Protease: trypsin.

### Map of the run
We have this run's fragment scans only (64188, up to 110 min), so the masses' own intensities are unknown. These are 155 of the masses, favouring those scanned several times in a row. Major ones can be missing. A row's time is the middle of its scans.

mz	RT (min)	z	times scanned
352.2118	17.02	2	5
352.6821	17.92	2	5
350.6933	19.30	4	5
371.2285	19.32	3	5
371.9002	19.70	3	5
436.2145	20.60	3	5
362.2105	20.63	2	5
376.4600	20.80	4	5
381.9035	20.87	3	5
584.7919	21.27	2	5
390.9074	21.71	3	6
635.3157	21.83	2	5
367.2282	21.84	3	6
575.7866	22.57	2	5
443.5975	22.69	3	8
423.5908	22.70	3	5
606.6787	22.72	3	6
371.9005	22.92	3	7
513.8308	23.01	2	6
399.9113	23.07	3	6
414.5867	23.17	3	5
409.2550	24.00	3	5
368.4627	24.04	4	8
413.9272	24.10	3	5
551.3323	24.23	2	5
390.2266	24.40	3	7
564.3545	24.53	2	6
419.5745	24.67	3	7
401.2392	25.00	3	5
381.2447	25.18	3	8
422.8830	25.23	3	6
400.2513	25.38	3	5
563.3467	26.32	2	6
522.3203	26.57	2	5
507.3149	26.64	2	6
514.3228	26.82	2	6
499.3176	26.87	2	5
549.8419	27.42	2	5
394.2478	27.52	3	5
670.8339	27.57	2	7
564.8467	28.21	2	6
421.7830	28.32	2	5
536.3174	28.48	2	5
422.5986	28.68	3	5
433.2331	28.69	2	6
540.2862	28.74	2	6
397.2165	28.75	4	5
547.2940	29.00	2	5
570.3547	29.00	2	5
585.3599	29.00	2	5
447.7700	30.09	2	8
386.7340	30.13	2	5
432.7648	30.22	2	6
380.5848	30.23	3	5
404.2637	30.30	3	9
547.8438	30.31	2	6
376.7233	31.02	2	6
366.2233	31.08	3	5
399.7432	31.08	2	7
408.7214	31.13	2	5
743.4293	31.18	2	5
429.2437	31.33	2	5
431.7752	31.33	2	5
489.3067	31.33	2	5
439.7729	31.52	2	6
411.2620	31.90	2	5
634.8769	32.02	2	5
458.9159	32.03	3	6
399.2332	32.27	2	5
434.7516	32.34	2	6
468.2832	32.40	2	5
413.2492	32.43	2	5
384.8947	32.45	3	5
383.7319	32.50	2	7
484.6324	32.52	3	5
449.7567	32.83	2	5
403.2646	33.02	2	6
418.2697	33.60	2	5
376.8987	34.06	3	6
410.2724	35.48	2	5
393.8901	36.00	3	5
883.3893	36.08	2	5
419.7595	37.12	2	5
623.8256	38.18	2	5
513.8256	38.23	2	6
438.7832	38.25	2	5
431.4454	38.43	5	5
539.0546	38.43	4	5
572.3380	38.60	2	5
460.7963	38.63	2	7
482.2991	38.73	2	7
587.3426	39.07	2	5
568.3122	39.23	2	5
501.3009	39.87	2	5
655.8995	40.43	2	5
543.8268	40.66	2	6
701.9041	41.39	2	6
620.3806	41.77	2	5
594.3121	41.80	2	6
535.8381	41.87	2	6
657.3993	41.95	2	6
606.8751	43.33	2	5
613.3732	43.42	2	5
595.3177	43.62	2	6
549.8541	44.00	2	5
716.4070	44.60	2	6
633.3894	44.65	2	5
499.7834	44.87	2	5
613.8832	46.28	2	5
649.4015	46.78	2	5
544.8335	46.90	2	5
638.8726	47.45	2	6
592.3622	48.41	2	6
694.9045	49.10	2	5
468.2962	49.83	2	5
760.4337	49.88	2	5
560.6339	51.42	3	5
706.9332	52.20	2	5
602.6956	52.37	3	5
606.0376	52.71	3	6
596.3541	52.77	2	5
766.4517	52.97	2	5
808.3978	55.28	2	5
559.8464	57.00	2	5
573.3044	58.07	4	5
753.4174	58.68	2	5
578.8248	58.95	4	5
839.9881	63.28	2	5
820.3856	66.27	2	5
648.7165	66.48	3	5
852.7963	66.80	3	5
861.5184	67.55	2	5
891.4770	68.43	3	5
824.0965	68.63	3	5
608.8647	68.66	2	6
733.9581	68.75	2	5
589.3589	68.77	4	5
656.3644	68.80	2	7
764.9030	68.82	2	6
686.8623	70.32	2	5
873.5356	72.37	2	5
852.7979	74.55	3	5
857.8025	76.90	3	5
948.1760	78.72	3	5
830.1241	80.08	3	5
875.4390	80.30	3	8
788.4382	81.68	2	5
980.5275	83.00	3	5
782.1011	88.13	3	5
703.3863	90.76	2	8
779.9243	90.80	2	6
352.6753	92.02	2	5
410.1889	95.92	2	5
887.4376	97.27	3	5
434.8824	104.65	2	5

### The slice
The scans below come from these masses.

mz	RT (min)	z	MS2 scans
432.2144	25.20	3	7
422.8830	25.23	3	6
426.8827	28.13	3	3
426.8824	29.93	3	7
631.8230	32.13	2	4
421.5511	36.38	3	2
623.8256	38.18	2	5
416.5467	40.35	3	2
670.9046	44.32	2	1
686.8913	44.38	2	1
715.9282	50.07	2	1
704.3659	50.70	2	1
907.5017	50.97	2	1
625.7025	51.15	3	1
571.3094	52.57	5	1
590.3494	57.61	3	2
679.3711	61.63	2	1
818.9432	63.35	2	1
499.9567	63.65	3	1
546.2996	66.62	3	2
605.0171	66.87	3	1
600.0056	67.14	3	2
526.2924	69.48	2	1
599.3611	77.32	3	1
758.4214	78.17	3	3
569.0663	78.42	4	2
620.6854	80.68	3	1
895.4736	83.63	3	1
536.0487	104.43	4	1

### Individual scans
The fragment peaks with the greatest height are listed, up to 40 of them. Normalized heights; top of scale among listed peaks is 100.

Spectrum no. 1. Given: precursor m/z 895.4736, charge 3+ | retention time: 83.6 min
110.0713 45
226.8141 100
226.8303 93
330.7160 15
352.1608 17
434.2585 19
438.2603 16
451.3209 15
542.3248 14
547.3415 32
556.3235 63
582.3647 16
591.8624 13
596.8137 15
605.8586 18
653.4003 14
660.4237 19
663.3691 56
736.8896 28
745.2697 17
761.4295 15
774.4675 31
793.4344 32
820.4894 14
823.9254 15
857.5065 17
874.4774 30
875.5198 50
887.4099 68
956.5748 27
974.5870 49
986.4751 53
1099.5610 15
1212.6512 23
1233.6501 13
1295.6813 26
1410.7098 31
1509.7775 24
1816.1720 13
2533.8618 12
Leading candidate: (tmtpro)-Q(deam)LINTVHVDM(ox)LIVPLRDEEE, firm, 99%
Fragment assignments: Imm-H at 110.0713, int HVD at 352.1608, b1 at 434.2585, b2 at 547.3415, b7^2 at 556.3235, b8^2 at 605.8586, b3 at 660.4237, b9^2 at 663.3691, b10^2 at 736.8896, b4 at 774.4675, b11^2 at 793.4344, b5-H2O at 857.5065, b5 at 875.5198, y7 at 887.4099, b6-H2O at 956.5748, b6 at 974.5870, y8 at 986.4751, y9 at 1099.5610, y10 at 1212.6512, y11-CH4SO at 1295.6813, y12-CH4SO at 1410.7098, y13-CH4SO at 1509.7775

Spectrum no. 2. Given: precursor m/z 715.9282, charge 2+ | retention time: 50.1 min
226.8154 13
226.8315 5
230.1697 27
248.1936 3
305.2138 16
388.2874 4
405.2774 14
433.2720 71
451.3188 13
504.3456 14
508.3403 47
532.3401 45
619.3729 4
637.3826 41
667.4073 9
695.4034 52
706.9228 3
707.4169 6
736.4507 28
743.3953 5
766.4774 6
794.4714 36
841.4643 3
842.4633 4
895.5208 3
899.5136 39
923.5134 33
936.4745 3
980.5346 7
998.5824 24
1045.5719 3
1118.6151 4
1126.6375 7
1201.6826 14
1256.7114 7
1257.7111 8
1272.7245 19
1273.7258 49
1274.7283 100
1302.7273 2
Leading candidate: (tmtpro)-QVYVEGK(tmtpro), firm, 99%
Fragment assignments: intact tag at 305.2138, a1 at 405.2774, b1 at 433.2720, y1 at 451.3188, a2 at 504.3456, y2 at 508.3403, b2 at 532.3401, y3-H2O at 619.3729, y3 at 637.3826, a3 at 667.4073, b3 at 695.4034, p-H2O^2 at 706.9228, p-NH3^2 at 707.4169, y4 at 736.4507, a4 at 766.4774, b4 at 794.4714, a5 at 895.5208, y5 at 899.5136, b5 at 923.5134, b6 at 980.5346, y6 at 998.5824

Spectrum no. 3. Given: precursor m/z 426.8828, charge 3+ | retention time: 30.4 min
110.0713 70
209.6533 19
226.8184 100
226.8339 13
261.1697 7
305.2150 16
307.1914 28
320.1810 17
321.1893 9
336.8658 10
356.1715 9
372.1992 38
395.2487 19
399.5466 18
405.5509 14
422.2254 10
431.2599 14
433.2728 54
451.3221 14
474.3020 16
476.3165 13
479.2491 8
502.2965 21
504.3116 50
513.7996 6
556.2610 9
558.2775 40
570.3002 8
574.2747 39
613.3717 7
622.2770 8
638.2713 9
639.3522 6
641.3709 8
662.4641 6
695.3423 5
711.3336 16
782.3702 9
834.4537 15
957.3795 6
Leading candidate: (tmtpro)-QAHW(ox)NM(ox)R, good, 90%
Fragment assignments: Imm-H at 110.0713, intact tag at 305.2150, b3^2 at 321.1893, y3-CH4SO at 372.1992, p-CH4SO^3 at 405.5509, b4^2 at 422.2254, b1 at 433.2728, a2 at 476.3165, b5^2 at 479.2491, b2 at 504.3116, y4-CH4SO at 574.2747, a3 at 613.3717, y4 at 638.2713, b3 at 641.3709, y5-CH4SO at 711.3336, y6-CH4SO at 782.3702

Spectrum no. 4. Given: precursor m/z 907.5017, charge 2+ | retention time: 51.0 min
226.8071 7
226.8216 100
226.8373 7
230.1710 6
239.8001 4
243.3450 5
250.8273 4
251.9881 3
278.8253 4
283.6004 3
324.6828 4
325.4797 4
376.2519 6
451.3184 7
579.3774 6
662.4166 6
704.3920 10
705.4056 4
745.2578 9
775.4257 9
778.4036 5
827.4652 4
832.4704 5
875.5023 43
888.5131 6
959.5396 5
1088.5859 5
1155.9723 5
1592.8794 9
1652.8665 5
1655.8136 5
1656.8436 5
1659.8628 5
Leading candidate: (tmtpro)-AVNDAIAEM(ox)QK(tmtpro), firm, 99%
Fragment assignments: b1 at 376.2519, y1 at 451.3184, y2 at 579.3774, y3-CH4SO at 662.4166, b4 at 704.3920, b5 at 775.4257, p-CH4SO^2 at 875.5023, b6 at 888.5131, b7 at 959.5396, b8 at 1088.5859

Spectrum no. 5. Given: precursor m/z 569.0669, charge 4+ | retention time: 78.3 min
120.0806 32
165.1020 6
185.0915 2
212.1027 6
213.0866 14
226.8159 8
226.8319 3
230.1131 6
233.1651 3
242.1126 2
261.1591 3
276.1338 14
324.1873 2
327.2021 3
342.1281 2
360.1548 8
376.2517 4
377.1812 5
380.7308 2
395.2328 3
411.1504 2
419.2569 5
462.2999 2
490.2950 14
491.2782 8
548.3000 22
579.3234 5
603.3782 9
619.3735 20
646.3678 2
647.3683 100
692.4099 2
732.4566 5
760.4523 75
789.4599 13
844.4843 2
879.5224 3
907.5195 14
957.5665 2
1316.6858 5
Leading candidate: (tmtpro)-NAIPSGIPDESVPLYLQR, good, 90%
Fragment assignments: y6^2 at 395.2328, b1 at 419.2569, a2 at 462.2999, b2 at 490.2950, y4 at 579.3234, b3 at 603.3782, y5 at 692.4099, y6 at 789.4599, b6 at 844.4843, b7 at 957.5665, y11 at 1316.6858

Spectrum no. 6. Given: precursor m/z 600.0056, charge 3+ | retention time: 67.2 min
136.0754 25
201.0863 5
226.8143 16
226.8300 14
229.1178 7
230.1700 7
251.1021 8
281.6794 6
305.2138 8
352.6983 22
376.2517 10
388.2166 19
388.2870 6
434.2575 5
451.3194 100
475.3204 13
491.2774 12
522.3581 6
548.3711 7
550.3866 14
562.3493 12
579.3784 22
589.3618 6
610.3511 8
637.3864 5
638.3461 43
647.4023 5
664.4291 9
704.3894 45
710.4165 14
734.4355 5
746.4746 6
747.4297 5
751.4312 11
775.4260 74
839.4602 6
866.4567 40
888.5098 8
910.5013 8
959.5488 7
Against scan 4, this peptide measures about 15.99 Da lighter. Shared peaks include that scan's b1, b4, b5, b6, b7, y1 and y2.
Leading candidate: (tmtpro)-AVNDAIAEMQK(tmtpro), firm, 99%
Fragment assignments: int AE at 201.0863, y2-NH3^2 at 281.6794, intact tag at 305.2138, b1 at 376.2517, y1 at 451.3194, b2 at 475.3204, y2-NH3 at 562.3493, y2 at 579.3784, b3 at 589.3618, b4 at 704.3894, y3 at 710.4165, a5 at 747.4297, b5 at 775.4260, y4 at 839.4602, b6 at 888.5098, y5 at 910.5013, b7 at 959.5488

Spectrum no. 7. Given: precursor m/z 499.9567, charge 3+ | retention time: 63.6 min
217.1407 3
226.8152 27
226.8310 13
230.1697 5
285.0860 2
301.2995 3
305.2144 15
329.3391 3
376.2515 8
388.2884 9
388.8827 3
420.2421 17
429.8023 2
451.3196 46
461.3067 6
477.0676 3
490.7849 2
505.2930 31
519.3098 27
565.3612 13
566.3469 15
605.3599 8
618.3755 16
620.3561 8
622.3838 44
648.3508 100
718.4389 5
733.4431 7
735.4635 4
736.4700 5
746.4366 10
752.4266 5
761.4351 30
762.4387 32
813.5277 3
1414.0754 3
Leading candidate: (tmtpro)-AELQWDK(tmtpro), good, 90%; (tmtpro)-AEIQWDK(tmtpro), speculative, 5%
Fragment assignments (top candidate): intact tag at 305.2144, b1 at 376.2515, y1 at 451.3196, b2 at 505.2930, y2 at 566.3469, b3 at 618.3755, a4 at 718.4389, b4 at 746.4366, y3 at 752.4266

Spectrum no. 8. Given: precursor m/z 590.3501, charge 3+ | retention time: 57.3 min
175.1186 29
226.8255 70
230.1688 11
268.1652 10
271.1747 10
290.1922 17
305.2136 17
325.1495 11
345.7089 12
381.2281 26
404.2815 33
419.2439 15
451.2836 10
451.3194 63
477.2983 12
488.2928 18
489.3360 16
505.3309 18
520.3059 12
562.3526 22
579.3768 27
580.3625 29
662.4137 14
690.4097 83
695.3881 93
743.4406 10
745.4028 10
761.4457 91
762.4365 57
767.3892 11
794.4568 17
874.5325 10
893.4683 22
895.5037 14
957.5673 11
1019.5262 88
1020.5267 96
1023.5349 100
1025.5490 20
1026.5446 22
Leading candidate: (tmtpro)-VTGQALTVN(deam)EK(tmtpro), firm, 99%
Fragment assignments: intact tag at 305.2136, b1 at 404.2815, y1 at 451.3194, b2 at 505.3309, b3 at 562.3526, y2 at 580.3625, a4 at 662.4137, b4 at 690.4097, y3 at 695.3881, b5-H2O at 743.4406, b5 at 761.4457, y4 at 794.4568, b6 at 874.5325, y5 at 895.5037, b7-H2O at 957.5673

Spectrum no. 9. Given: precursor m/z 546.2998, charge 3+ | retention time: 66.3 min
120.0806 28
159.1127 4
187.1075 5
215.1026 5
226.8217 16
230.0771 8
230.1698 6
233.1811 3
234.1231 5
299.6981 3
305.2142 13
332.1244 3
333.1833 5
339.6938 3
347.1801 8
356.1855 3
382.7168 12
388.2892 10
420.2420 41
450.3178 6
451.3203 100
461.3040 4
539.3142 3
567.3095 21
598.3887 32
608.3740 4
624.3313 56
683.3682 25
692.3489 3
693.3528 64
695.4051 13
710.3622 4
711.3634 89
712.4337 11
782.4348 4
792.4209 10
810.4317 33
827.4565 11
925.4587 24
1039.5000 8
Leading candidate: (tmtpro)-DFGSVDNFK(tmtpro), firm, 99%
Fragment assignments: Imm-F at 120.0806, int SV-CO at 159.1127, int SV at 187.1075, int VD at 215.1026, int DN at 230.0771, y2^2 at 299.6981, intact tag at 305.2142, b1 at 420.2420, y1 at 451.3203, a2 at 539.3142, b2 at 567.3095, y2 at 598.3887, b3 at 624.3313, a4 at 683.3682, b4-H2O at 693.3528, y3-NH3 at 695.4051, b4 at 711.3634, y3 at 712.4337, a5 at 782.4348, b5-H2O at 792.4209, b5 at 810.4317, y4 at 827.4565, b6 at 925.4587, b7 at 1039.5000

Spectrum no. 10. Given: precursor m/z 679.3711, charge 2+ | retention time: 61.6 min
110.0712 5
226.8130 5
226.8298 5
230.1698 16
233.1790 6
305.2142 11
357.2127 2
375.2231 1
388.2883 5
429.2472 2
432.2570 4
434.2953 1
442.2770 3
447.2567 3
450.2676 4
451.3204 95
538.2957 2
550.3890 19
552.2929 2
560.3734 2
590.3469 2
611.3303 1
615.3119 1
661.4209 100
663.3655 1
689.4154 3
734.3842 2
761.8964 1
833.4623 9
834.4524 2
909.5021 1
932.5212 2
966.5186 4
Leading candidate: no confident match

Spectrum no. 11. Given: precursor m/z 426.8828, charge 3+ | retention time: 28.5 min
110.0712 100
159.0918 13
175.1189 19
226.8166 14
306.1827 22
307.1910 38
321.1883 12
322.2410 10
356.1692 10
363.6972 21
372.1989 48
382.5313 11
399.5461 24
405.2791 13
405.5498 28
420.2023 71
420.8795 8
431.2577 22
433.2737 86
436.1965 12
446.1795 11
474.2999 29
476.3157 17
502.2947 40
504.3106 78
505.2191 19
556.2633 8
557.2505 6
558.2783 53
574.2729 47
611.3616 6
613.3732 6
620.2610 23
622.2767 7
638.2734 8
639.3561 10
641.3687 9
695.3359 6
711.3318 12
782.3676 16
Same precursor as scan 3, but 2 min earlier. A modification may sit on another residue here, which would move the fragments between the two sites. Shared peaks include scan 3's b1, b2, b3, b3^2 and y4.
Leading candidate: (tmtpro)-QAHW(diox)NMR, good, 90%
Fragment assignments: Imm-H at 110.0712, Imm-W at 159.0918, y1 at 175.1189, b3^2 at 321.1883, a1 at 405.2791, y3 at 420.2023, p-H2O^3 at 420.8795, b1 at 433.2737, a2 at 476.3157, b2 at 504.3106, a3 at 613.3732, y4-H2O at 620.2610, y4 at 638.2734, b3 at 641.3687

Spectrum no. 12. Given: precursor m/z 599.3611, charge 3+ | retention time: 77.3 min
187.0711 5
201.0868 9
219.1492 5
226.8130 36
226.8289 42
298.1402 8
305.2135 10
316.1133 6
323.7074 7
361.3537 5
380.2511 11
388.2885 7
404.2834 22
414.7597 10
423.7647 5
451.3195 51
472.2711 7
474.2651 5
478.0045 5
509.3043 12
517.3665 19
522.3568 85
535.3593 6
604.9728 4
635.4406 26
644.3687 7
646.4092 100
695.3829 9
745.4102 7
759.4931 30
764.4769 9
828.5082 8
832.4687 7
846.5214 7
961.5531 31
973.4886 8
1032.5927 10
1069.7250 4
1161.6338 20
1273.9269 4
Leading candidate: (tmtpro)-VLELSDAEIAK(tmtpro), firm, 99%
Fragment assignments: int DA at 187.0711, int AE at 201.0868, intact tag at 305.2135, int DAE at 316.1133, b1 at 404.2834, y1 at 451.3195, b2 at 517.3665, y2 at 522.3568, y3 at 635.4406, b3 at 646.4092, b4 at 759.4931, y4 at 764.4769, b5-H2O at 828.5082, b5 at 846.5214, b6 at 961.5531, b7 at 1032.5927, b8 at 1161.6338
Looks chimeric with: (tmtpro)-FGWQAEEAVDIAR, charge 3, m/z 599.31; its peaks: y4 at 474.2651, b2 at 509.3043, y6 at 644.3687, b3 at 695.3829, y9 at 973.4886

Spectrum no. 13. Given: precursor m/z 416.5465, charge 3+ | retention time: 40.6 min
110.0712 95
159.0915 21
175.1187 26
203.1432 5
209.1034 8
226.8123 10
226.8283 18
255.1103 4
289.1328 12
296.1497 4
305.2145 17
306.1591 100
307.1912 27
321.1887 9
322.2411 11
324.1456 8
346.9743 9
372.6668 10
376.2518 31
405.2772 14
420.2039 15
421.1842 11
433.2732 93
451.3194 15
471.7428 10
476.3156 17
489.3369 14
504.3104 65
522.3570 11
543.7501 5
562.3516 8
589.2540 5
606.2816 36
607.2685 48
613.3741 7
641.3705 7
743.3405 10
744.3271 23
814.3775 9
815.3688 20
Relative to scan 3, this peptide measures about 31.01 Da lighter. Recurring here: that scan's b1, b2, b3 and b3^2. Shifted by that mass: scan 3's y4 to 607.2685.
Leading candidate: (tmtpro)-QAHWN(deam)MR, firm, 99%
Fragment assignments: Imm-H at 110.0712, Imm-W at 159.0915, y1 at 175.1187, int AH at 209.1034, y2-NH3 at 289.1328, int HW-CO at 296.1497, intact tag at 305.2145, y2 at 306.1591, b3^2 at 321.1887, int HW at 324.1456, y5^2 at 372.6668, a1 at 405.2772, y3 at 421.1842, b1 at 433.2732, b5^2 at 471.7428, a2 at 476.3156, b2 at 504.3104, y4-H2O at 589.2540, y4 at 607.2685, a3 at 613.3741, b3 at 641.3705, y5 at 744.3271, y6 at 815.3688

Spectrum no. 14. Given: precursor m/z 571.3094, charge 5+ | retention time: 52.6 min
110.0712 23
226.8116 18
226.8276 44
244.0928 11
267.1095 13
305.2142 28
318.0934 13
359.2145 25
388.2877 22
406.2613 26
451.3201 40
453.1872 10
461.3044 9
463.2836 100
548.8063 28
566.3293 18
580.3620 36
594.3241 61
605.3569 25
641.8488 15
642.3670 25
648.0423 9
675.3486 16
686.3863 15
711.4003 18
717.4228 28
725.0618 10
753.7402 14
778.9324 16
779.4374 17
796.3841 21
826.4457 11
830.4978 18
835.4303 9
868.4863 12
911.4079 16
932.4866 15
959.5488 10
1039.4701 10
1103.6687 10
Leading candidate: (tmtpro)-TGMSDDQVK(tmtpro)WHELHEK(tmtpro), firm, 99%
Fragment assignments: Imm-H at 110.0712, int DQ at 244.0928, int HE at 267.1095, intact tag at 305.2142, int SDD at 318.0934, y3^2 at 359.2145, b1 at 406.2613, y1 at 451.3201, int WHE at 453.1872, b2 at 463.2836, y6^2 at 548.8063, a3 at 566.3293, y2 at 580.3620, b3 at 594.3241, y9^3 at 605.3569, y7^2 at 641.8488, y10^3 at 648.0423, y11^3 at 686.3863, y3 at 717.4228, y13^3 at 753.7402, b5 at 796.3841, y4 at 830.4978, b6 at 911.4079, y5 at 959.5488, b7 at 1039.4701

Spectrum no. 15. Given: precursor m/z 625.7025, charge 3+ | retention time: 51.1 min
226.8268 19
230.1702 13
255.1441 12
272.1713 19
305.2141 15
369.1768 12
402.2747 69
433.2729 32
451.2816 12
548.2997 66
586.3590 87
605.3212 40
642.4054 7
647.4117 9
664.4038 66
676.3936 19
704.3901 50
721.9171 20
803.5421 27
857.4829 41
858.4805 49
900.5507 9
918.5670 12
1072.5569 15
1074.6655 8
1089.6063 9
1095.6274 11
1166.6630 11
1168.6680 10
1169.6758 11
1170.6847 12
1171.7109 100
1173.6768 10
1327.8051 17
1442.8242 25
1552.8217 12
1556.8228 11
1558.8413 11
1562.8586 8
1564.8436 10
Leading candidate: (tmtpro)-QN(deam)GVPGVDVK(tmtpro)PR, firm, 99%
Fragment assignments: y2-NH3 at 255.1441, y2 at 272.1713, intact tag at 305.2141, int N(deam)GVP at 369.1768, y4^2 at 402.2747, b1 at 433.2729, b2 at 548.2997, y8^2 at 586.3590, b3 at 605.3212, y10^2 at 664.4038, a4 at 676.3936, b4 at 704.3901, y11^2 at 721.9171, y4 at 803.5421, y5-H2O at 900.5507, y5 at 918.5670, b8 at 1072.5569, y7 at 1074.6655, y8 at 1171.7109, y10 at 1327.8051, y11 at 1442.8242

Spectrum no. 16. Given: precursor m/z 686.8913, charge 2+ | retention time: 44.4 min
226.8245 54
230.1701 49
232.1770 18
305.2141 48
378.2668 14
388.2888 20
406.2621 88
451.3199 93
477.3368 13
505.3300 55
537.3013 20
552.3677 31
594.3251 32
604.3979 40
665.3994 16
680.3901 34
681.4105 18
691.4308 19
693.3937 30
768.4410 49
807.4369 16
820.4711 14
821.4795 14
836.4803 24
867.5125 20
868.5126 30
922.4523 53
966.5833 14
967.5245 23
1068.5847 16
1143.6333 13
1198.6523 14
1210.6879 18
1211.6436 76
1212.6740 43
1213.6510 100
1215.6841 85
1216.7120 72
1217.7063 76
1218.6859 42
Leading candidate: (tmtpro)-TMGVNDK(tmtpro), firm, 99%
Fragment assignments: intact tag at 305.2141, a1 at 378.2668, b1 at 406.2621, y1 at 451.3199, b2 at 537.3013, b3 at 594.3251, a4 at 665.3994, y3 at 680.3901, b4 at 693.3937, b5 at 807.4369, y5 at 836.4803, y6 at 967.5245

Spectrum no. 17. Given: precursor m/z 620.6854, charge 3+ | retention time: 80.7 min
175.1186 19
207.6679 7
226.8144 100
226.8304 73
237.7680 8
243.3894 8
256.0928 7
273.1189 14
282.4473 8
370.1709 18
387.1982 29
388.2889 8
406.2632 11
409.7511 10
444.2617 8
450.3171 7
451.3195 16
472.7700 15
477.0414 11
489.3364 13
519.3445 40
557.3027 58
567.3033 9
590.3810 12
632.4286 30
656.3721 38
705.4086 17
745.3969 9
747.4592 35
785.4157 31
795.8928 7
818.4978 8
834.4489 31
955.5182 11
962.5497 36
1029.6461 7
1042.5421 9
Leading candidate: (tmtpro)-TLIDASGLEVGLPDR, firm, 99%
Fragment assignments: y1 at 175.1186, y2-NH3 at 273.1189, y3-NH3 at 370.1709, y3 at 387.1982, b1 at 406.2632, b2 at 519.3445, y5 at 557.3027, b3 at 632.4286, y6 at 656.3721, b4 at 747.4592, y7 at 785.4157, b5 at 818.4978, y9 at 955.5182, b7 at 962.5497, y10 at 1042.5421

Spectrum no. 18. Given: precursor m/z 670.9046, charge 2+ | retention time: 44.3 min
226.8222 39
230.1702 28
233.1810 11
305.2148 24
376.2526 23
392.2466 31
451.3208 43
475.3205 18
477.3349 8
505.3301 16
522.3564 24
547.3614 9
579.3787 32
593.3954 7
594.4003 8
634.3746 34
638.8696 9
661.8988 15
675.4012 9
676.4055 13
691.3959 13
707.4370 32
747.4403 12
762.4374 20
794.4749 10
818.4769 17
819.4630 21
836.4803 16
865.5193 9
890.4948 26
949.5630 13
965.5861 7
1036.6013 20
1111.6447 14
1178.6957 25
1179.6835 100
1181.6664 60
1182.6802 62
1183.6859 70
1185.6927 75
Leading candidate: (tmtpro)-SLEGAGAK(tmtpro), firm, 99%
Fragment assignments: intact tag at 305.2148, b1 at 392.2466, y1 at 451.3208, a2 at 477.3349, b2 at 505.3301, y2 at 522.3564, y3 at 579.3787, b3 at 634.3746, p-H2O^2 at 661.8988, b4 at 691.3959, y5 at 707.4370, b5 at 762.4374, y6-H2O at 818.4769, y6 at 836.4803, b7 at 890.4948, y7 at 949.5630

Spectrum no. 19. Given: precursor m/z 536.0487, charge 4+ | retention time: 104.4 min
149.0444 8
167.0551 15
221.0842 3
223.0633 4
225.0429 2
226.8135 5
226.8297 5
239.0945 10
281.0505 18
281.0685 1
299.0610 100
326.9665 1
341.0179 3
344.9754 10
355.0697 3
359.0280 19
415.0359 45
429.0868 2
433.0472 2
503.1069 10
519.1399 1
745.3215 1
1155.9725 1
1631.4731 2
Leading candidate: no confident match

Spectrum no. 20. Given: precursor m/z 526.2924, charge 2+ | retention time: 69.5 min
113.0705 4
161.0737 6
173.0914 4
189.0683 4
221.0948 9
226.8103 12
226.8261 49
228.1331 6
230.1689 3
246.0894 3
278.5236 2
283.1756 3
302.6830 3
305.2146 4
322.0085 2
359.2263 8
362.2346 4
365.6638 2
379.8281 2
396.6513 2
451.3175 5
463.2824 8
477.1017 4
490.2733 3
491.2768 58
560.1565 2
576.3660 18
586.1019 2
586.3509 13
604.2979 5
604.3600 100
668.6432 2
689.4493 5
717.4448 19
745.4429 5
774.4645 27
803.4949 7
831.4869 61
Leading candidate: unidentified

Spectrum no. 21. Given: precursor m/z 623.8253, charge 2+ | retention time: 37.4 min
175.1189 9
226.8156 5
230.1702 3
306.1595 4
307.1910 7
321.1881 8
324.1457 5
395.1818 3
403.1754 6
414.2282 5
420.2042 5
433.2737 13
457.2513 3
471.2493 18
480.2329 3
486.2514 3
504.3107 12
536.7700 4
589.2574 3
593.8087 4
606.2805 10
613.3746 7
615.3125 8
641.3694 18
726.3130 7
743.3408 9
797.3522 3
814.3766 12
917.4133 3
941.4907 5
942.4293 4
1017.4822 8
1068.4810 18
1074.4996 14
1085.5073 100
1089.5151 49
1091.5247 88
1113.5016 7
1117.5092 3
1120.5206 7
Against scan 13, the neutral mass is about 0.98 Da lighter. The peaks in common include scan 13's b1, b2, b3, y1 and y2. Moved by the same mass, divided by the ion's charge: scan 13's b5^2 to 471.2493, y3 to 420.2042, y4 to 606.2805, y5 to 743.3408, y6 to 814.3766.
Leading candidate: (tmtpro)-QAHWNMR, firm, 99%
Fragment assignments: y1 at 175.1189, y2 at 306.1595, int AHW at 395.1818, y3-NH3 at 403.1754, b4^2 at 414.2282, y3 at 420.2042, b1 at 433.2737, b5^2 at 471.2493, b2 at 504.3107, b6^2 at 536.7700, y4-NH3 at 589.2574, y4 at 606.2805, a3 at 613.3746, p-NH3^2 at 615.3125, b3 at 641.3694, y5-NH3 at 726.3130, y5 at 743.3408, y6-NH3 at 797.3522, y6 at 814.3766, b5 at 941.4907

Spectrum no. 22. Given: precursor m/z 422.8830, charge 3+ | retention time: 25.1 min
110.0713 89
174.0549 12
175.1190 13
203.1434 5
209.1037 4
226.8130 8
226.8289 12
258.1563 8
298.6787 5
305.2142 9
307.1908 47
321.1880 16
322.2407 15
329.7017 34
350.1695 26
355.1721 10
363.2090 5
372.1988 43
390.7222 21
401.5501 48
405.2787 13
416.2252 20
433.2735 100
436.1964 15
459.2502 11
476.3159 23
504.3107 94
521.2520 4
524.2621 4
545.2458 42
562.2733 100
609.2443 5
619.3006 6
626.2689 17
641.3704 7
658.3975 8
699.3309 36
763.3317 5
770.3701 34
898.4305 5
Compared with scan 3, the neutral mass is about 12.00 Da lighter. Shared peaks include that scan's b1, b2, b3 and b3^2. Shifted by that mass, divided by the ion's charge: that scan's b4^2 to 416.2252, y4 to 626.2689.
Leading candidate: (tmtpro)-QAHW(kyn)NM(ox)R, good, 90%
Fragment assignments: Imm-H at 110.0713, y1 at 175.1190, int AH at 209.1037, y2-CH4SO at 258.1563, intact tag at 305.2142, b3^2 at 321.1880, y3-CH4SO at 372.1988, p-CH4SO^3 at 401.5501, a1 at 405.2787, b4^2 at 416.2252, b1 at 433.2735, y3 at 436.1964, a2 at 476.3159, b2 at 504.3107, y4-CH4SO at 562.2733, y4-NH3 at 609.2443, y4 at 626.2689, b3 at 641.3704, y5-CH4SO at 699.3309, y5 at 763.3317, y6-CH4SO at 770.3701

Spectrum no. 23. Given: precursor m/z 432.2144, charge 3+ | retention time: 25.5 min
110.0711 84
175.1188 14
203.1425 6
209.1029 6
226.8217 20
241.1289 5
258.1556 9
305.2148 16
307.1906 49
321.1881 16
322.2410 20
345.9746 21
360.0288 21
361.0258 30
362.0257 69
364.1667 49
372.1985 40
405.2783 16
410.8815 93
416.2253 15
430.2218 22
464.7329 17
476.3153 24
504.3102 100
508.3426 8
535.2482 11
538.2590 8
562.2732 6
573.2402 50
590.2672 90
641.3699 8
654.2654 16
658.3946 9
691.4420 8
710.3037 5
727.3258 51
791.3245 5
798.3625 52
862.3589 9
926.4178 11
Compared with scan 3, this peptide measures about 15.99 Da heavier. Recurring here: that scan's b2, b3 and b3^2. Moved by the same mass, divided by the ion's charge: that scan's b4^2 to 430.2218, y4 to 654.2654.
Leading candidate: (tmtpro)-QAHW(diox)NM(ox)R, good, 90%
Fragment assignments: Imm-H at 110.0711, y1 at 175.1188, y2-CH4SO at 258.1556, intact tag at 305.2148, b3^2 at 321.1881, y3-CH4SO at 372.1985, a1 at 405.2783, p-CH4SO^3 at 410.8815, b4^2 at 430.2218, a2 at 476.3153, b2 at 504.3102, y4-CH4SO at 590.2672, b3 at 641.3699, y4 at 654.2654, y5-CH4SO at 727.3258, y5 at 791.3245, y6-CH4SO at 798.3625, y6 at 862.3589

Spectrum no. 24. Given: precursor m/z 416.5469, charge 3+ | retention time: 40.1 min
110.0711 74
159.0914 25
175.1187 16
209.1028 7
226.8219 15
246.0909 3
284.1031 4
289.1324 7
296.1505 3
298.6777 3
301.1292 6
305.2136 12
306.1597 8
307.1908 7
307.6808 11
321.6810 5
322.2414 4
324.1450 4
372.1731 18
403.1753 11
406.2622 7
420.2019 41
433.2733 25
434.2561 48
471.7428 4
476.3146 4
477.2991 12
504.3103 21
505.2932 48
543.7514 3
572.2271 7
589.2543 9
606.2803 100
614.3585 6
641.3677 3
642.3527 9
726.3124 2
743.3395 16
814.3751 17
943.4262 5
The same precursor as scan 13. A modification may sit on another residue here, which would move the fragments between the two sites. The peaks in common include scan 13's b5^2, y1 and y2.
Leading candidate: (tmtpro)-Q(deam)AHWNMR, firm, 99%
Fragment assignments: Imm-H at 110.0711, Imm-W at 159.0914, y1 at 175.1187, int AH at 209.1028, int NM at 246.0909, y2-NH3 at 289.1324, int HW-CO at 296.1505, int WN at 301.1292, intact tag at 305.2136, y2 at 306.1597, b3^2 at 321.6810, int HW at 324.1450, y5^2 at 372.1731, y3-NH3 at 403.1753, a1 at 406.2622, y3 at 420.2019, b1 at 434.2561, b5^2 at 471.7428, a2 at 477.2991, b2 at 505.2932, y4-NH3 at 589.2543, y4 at 606.2803, a3 at 614.3585, b3 at 642.3527, y5-NH3 at 726.3124, y5 at 743.3395, y6 at 814.3751

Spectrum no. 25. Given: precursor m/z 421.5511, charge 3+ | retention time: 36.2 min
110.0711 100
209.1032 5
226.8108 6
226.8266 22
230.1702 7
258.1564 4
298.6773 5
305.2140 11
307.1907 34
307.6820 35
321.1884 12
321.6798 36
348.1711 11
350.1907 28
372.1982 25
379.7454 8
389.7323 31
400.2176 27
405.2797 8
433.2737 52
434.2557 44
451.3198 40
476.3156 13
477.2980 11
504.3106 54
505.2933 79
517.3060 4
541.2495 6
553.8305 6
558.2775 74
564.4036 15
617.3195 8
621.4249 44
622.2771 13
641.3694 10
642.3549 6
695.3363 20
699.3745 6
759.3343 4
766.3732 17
Against scan 3, this peptide measures about 16.00 Da lighter. Shared peaks include scan 3's b1, b2, b3 and b3^2. Moved by the same mass: that scan's y4 to 622.2771.
Leading candidate: (tmtpro)-QAHWNM(ox)R, good, 90%
Fragment assignments: Imm-H at 110.0711, y2-CH4SO at 258.1564, intact tag at 305.2140, b3^2 at 321.1884, y3-CH4SO at 372.1982, p-CH4SO^3 at 400.2176, a1 at 405.2797, b1 at 433.2737, a2 at 476.3156, b2 at 504.3106, y4-CH4SO at 558.2775, y4 at 622.2771, b3 at 641.3694, y5-CH4SO at 695.3363, y5 at 759.3343, y6-CH4SO at 766.3732

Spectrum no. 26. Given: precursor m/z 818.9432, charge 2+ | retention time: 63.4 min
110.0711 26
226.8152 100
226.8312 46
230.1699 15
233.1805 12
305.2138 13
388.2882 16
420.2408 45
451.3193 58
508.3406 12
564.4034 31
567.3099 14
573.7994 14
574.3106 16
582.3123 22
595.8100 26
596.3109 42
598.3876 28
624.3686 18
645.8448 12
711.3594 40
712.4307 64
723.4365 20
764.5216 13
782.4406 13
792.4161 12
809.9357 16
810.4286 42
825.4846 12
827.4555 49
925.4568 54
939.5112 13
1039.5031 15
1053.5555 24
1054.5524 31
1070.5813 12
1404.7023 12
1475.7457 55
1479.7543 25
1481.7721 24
Same neutral mass as scan 9, in a different charge state, but 3 min earlier. The peaks in common include scan 9's b4, b5, b6, b7, y1, y2, y3 and y4.
Leading candidate: (tmtpro)-DFGSVDNFK(tmtpro), firm, 99%
Fragment assignments: intact tag at 305.2138, b1 at 420.2408, y1 at 451.3193, b2 at 567.3099, y2 at 598.3876, b4 at 711.3594, y3 at 712.4307, a5 at 782.4406, b5-H2O at 792.4161, p-H2O^2 at 809.9357, b5 at 810.4286, y4 at 827.4555, b6 at 925.4568, b7 at 1039.5031, y7-NH3 at 1053.5555, y7-NH3 M+1 at 1054.5524, y7 at 1070.5813

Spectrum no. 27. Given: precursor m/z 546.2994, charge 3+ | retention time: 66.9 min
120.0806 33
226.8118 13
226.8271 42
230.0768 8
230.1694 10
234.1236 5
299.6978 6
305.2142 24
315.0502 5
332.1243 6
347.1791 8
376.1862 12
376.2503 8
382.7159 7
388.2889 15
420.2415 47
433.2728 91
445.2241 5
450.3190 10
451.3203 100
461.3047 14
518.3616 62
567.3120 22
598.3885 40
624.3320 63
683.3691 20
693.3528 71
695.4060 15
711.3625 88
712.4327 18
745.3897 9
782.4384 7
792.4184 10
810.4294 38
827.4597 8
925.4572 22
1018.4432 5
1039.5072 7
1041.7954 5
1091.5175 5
The same precursor as scan 9. Recurring here: that scan's b5, b6, b7, y1, y2, y2^2, y3 and y4.
Leading candidate: (tmtpro)-DFGSVDNFK(tmtpro), firm, 99%
Fragment assignments: Imm-F at 120.0806, int DN at 230.0768, y2^2 at 299.6978, intact tag at 305.2142, b1 at 420.2415, y1 at 451.3203, b2 at 567.3120, y2 at 598.3885, b3 at 624.3320, a4 at 683.3691, b4-H2O at 693.3528, y3-NH3 at 695.4060, b4 at 711.3625, y3 at 712.4327, a5 at 782.4384, b5-H2O at 792.4184, b5 at 810.4294, y4 at 827.4597, b6 at 925.4572, b7 at 1039.5072

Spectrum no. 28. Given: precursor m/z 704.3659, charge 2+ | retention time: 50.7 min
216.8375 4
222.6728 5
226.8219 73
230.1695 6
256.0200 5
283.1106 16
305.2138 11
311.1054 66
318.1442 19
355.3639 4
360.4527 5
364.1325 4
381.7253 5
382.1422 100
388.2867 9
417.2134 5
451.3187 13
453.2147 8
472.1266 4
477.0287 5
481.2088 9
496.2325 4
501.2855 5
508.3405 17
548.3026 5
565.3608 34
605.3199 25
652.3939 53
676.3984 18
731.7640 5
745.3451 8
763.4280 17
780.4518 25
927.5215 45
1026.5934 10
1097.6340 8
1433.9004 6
Leading candidate: M(ox)YAVFQSGGK(tmtpro), firm, 99%
Fragment assignments: a2 at 283.1106, intact tag at 305.2138, b2 at 311.1054, b3-CH4SO at 318.1442, b3-H2O at 364.1325, y5-H2O^2 at 381.7253, b3 at 382.1422, b4-CH4SO at 417.2134, y1 at 451.3187, a4 at 453.2147, b4 at 481.2088, y2 at 508.3405, y3 at 565.3608, y4 at 652.3939, y5-NH3 at 763.4280, y5 at 780.4518, y6 at 927.5215, y7 at 1026.5934, y8 at 1097.6340

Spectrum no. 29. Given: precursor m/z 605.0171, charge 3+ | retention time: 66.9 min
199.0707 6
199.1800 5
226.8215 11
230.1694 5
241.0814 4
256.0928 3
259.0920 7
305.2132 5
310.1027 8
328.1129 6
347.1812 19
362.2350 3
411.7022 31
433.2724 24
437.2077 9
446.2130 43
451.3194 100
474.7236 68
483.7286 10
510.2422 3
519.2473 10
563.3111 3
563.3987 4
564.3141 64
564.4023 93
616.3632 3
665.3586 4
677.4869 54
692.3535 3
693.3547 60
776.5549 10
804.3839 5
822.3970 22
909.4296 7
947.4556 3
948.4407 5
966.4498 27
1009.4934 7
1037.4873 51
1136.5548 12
Leading candidate: (tmtpro)-GAMEESGAVLIK(tmtpro), firm, 99%
Fragment assignments: int EE-H2O at 241.0814, int EE at 259.0920, intact tag at 305.2132, b1 at 362.2350, b2 at 433.2724, y1 at 451.3194, b3 at 564.3141, y2 at 564.4023, y9-H2O^2 at 616.3632, a4 at 665.3586, y3 at 677.4869, b4 at 693.3547, y4 at 776.5549, b5-H2O at 804.3839, b5 at 822.3970, b6 at 909.4296, b7-H2O at 948.4407, b7 at 966.4498, a8 at 1009.4934, b8 at 1037.4873, b9 at 1136.5548

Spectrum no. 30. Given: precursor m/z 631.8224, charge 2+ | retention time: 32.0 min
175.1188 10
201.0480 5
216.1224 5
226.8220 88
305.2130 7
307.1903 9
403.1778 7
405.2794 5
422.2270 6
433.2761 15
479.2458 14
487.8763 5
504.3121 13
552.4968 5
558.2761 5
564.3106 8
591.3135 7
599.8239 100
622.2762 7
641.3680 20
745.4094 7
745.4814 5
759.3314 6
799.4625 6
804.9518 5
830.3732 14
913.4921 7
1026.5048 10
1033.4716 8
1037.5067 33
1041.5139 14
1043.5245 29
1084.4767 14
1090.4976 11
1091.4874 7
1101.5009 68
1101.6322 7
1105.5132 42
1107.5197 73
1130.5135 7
The same neutral mass as scan 25, in a different charge state, but 4 min earlier. Recurring here: that scan's b1, b2, b3, y4 and y5.
Leading candidate: (tmtpro)-QAHWNM(ox)R, fair, 80%; (tmtpro)-QAHW(ox)NMR, speculative, 10%
Fragment assignments (top candidate): y1 at 175.1188, intact tag at 305.2130, a1 at 405.2794, b1 at 433.2761, b2 at 504.3121, y4-CH4SO at 558.2761, p-CH4SO^2 at 599.8239, y4 at 622.2762, b3 at 641.3680, y5 at 759.3314, y6 at 830.3732

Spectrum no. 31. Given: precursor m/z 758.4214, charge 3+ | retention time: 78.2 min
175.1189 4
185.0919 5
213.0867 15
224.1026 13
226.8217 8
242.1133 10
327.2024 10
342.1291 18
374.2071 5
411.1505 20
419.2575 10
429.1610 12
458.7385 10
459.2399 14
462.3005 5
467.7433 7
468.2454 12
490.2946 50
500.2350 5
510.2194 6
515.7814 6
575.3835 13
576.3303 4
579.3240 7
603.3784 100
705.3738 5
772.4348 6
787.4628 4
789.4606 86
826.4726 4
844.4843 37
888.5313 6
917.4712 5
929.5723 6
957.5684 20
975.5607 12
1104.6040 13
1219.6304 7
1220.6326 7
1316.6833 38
Same neutral mass as scan 5, in a different charge state and at about the same time. The peaks in common include scan 5's b1, b2, b3, b6, b7, y4, y6 and y11.
Leading candidate: (tmtpro)-NAIPSGIPDESVPLYLQR, firm, 99%
Fragment assignments: y1 at 175.1189, int PS at 185.0919, int PD at 213.0867, int PSG-H2O at 224.1026, int PSG at 242.1133, int PDE at 342.1291, int PLY at 374.2071, b1 at 419.2575, int PDES at 429.1610, a2 at 462.3005, b2 at 490.2946, a3 at 575.3835, y4 at 579.3240, b3 at 603.3784, y6-NH3 at 772.4348, b5 at 787.4628, y6 at 789.4606, b6-H2O at 826.4726, b6 at 844.4843, y7 at 888.5313, a7 at 929.5723, b7 at 957.5684, y8 at 975.5607, y9 at 1104.6040, y10 at 1219.6304, y10 M+1 at 1220.6326, y11 at 1316.6833

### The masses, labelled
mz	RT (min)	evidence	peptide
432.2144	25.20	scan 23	(tmtpro)-QAHW(diox)NM(ox)R
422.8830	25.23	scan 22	(tmtpro)-QAHW(kyn)NM(ox)R
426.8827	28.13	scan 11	(tmtpro)-QAHW(diox)NMR
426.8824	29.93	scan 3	(tmtpro)-QAHW(ox)NM(ox)R
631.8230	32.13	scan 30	(tmtpro)-QAHWNM(ox)R (site uncertain)
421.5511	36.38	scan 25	(tmtpro)-QAHWNM(ox)R
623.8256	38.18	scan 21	(tmtpro)-QAHWNMR
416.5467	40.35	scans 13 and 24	(tmtpro)-Q(deam)AHWNMR
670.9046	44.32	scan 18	(tmtpro)-SLEGAGAK(tmtpro)
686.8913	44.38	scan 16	(tmtpro)-TMGVNDK(tmtpro)
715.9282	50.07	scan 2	(tmtpro)-QVYVEGK(tmtpro)
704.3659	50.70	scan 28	M(ox)YAVFQSGGK(tmtpro)
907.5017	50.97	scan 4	(tmtpro)-AVNDAIAEM(ox)QK(tmtpro)
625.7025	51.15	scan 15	(tmtpro)-QN(deam)GVPGVDVK(tmtpro)PR
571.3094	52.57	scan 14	(tmtpro)-TGMSDDQVK(tmtpro)WHELHEK(tmtpro)
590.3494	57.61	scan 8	(tmtpro)-VTGQALTVN(deam)EK(tmtpro)
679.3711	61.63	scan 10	not assigned
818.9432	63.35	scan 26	(tmtpro)-DFGSVDNFK(tmtpro)
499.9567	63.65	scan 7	(tmtpro)-AELQWDK(tmtpro)
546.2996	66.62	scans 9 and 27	(tmtpro)-DFGSVDNFK(tmtpro)
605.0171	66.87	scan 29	(tmtpro)-GAMEESGAVLIK(tmtpro)
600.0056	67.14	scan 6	(tmtpro)-AVNDAIAEMQK(tmtpro)
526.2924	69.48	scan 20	not assigned
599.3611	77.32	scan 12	(tmtpro)-VLELSDAEIAK(tmtpro)
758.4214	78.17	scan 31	(tmtpro)-NAIPSGIPDESVPLYLQR
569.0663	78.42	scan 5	(tmtpro)-NAIPSGIPDESVPLYLQR
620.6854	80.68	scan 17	(tmtpro)-TLIDASGLEVGLPDR
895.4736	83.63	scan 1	(tmtpro)-Q(deam)LINTVHVDM(ox)LIVPLRDEEE
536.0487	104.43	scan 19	not assigned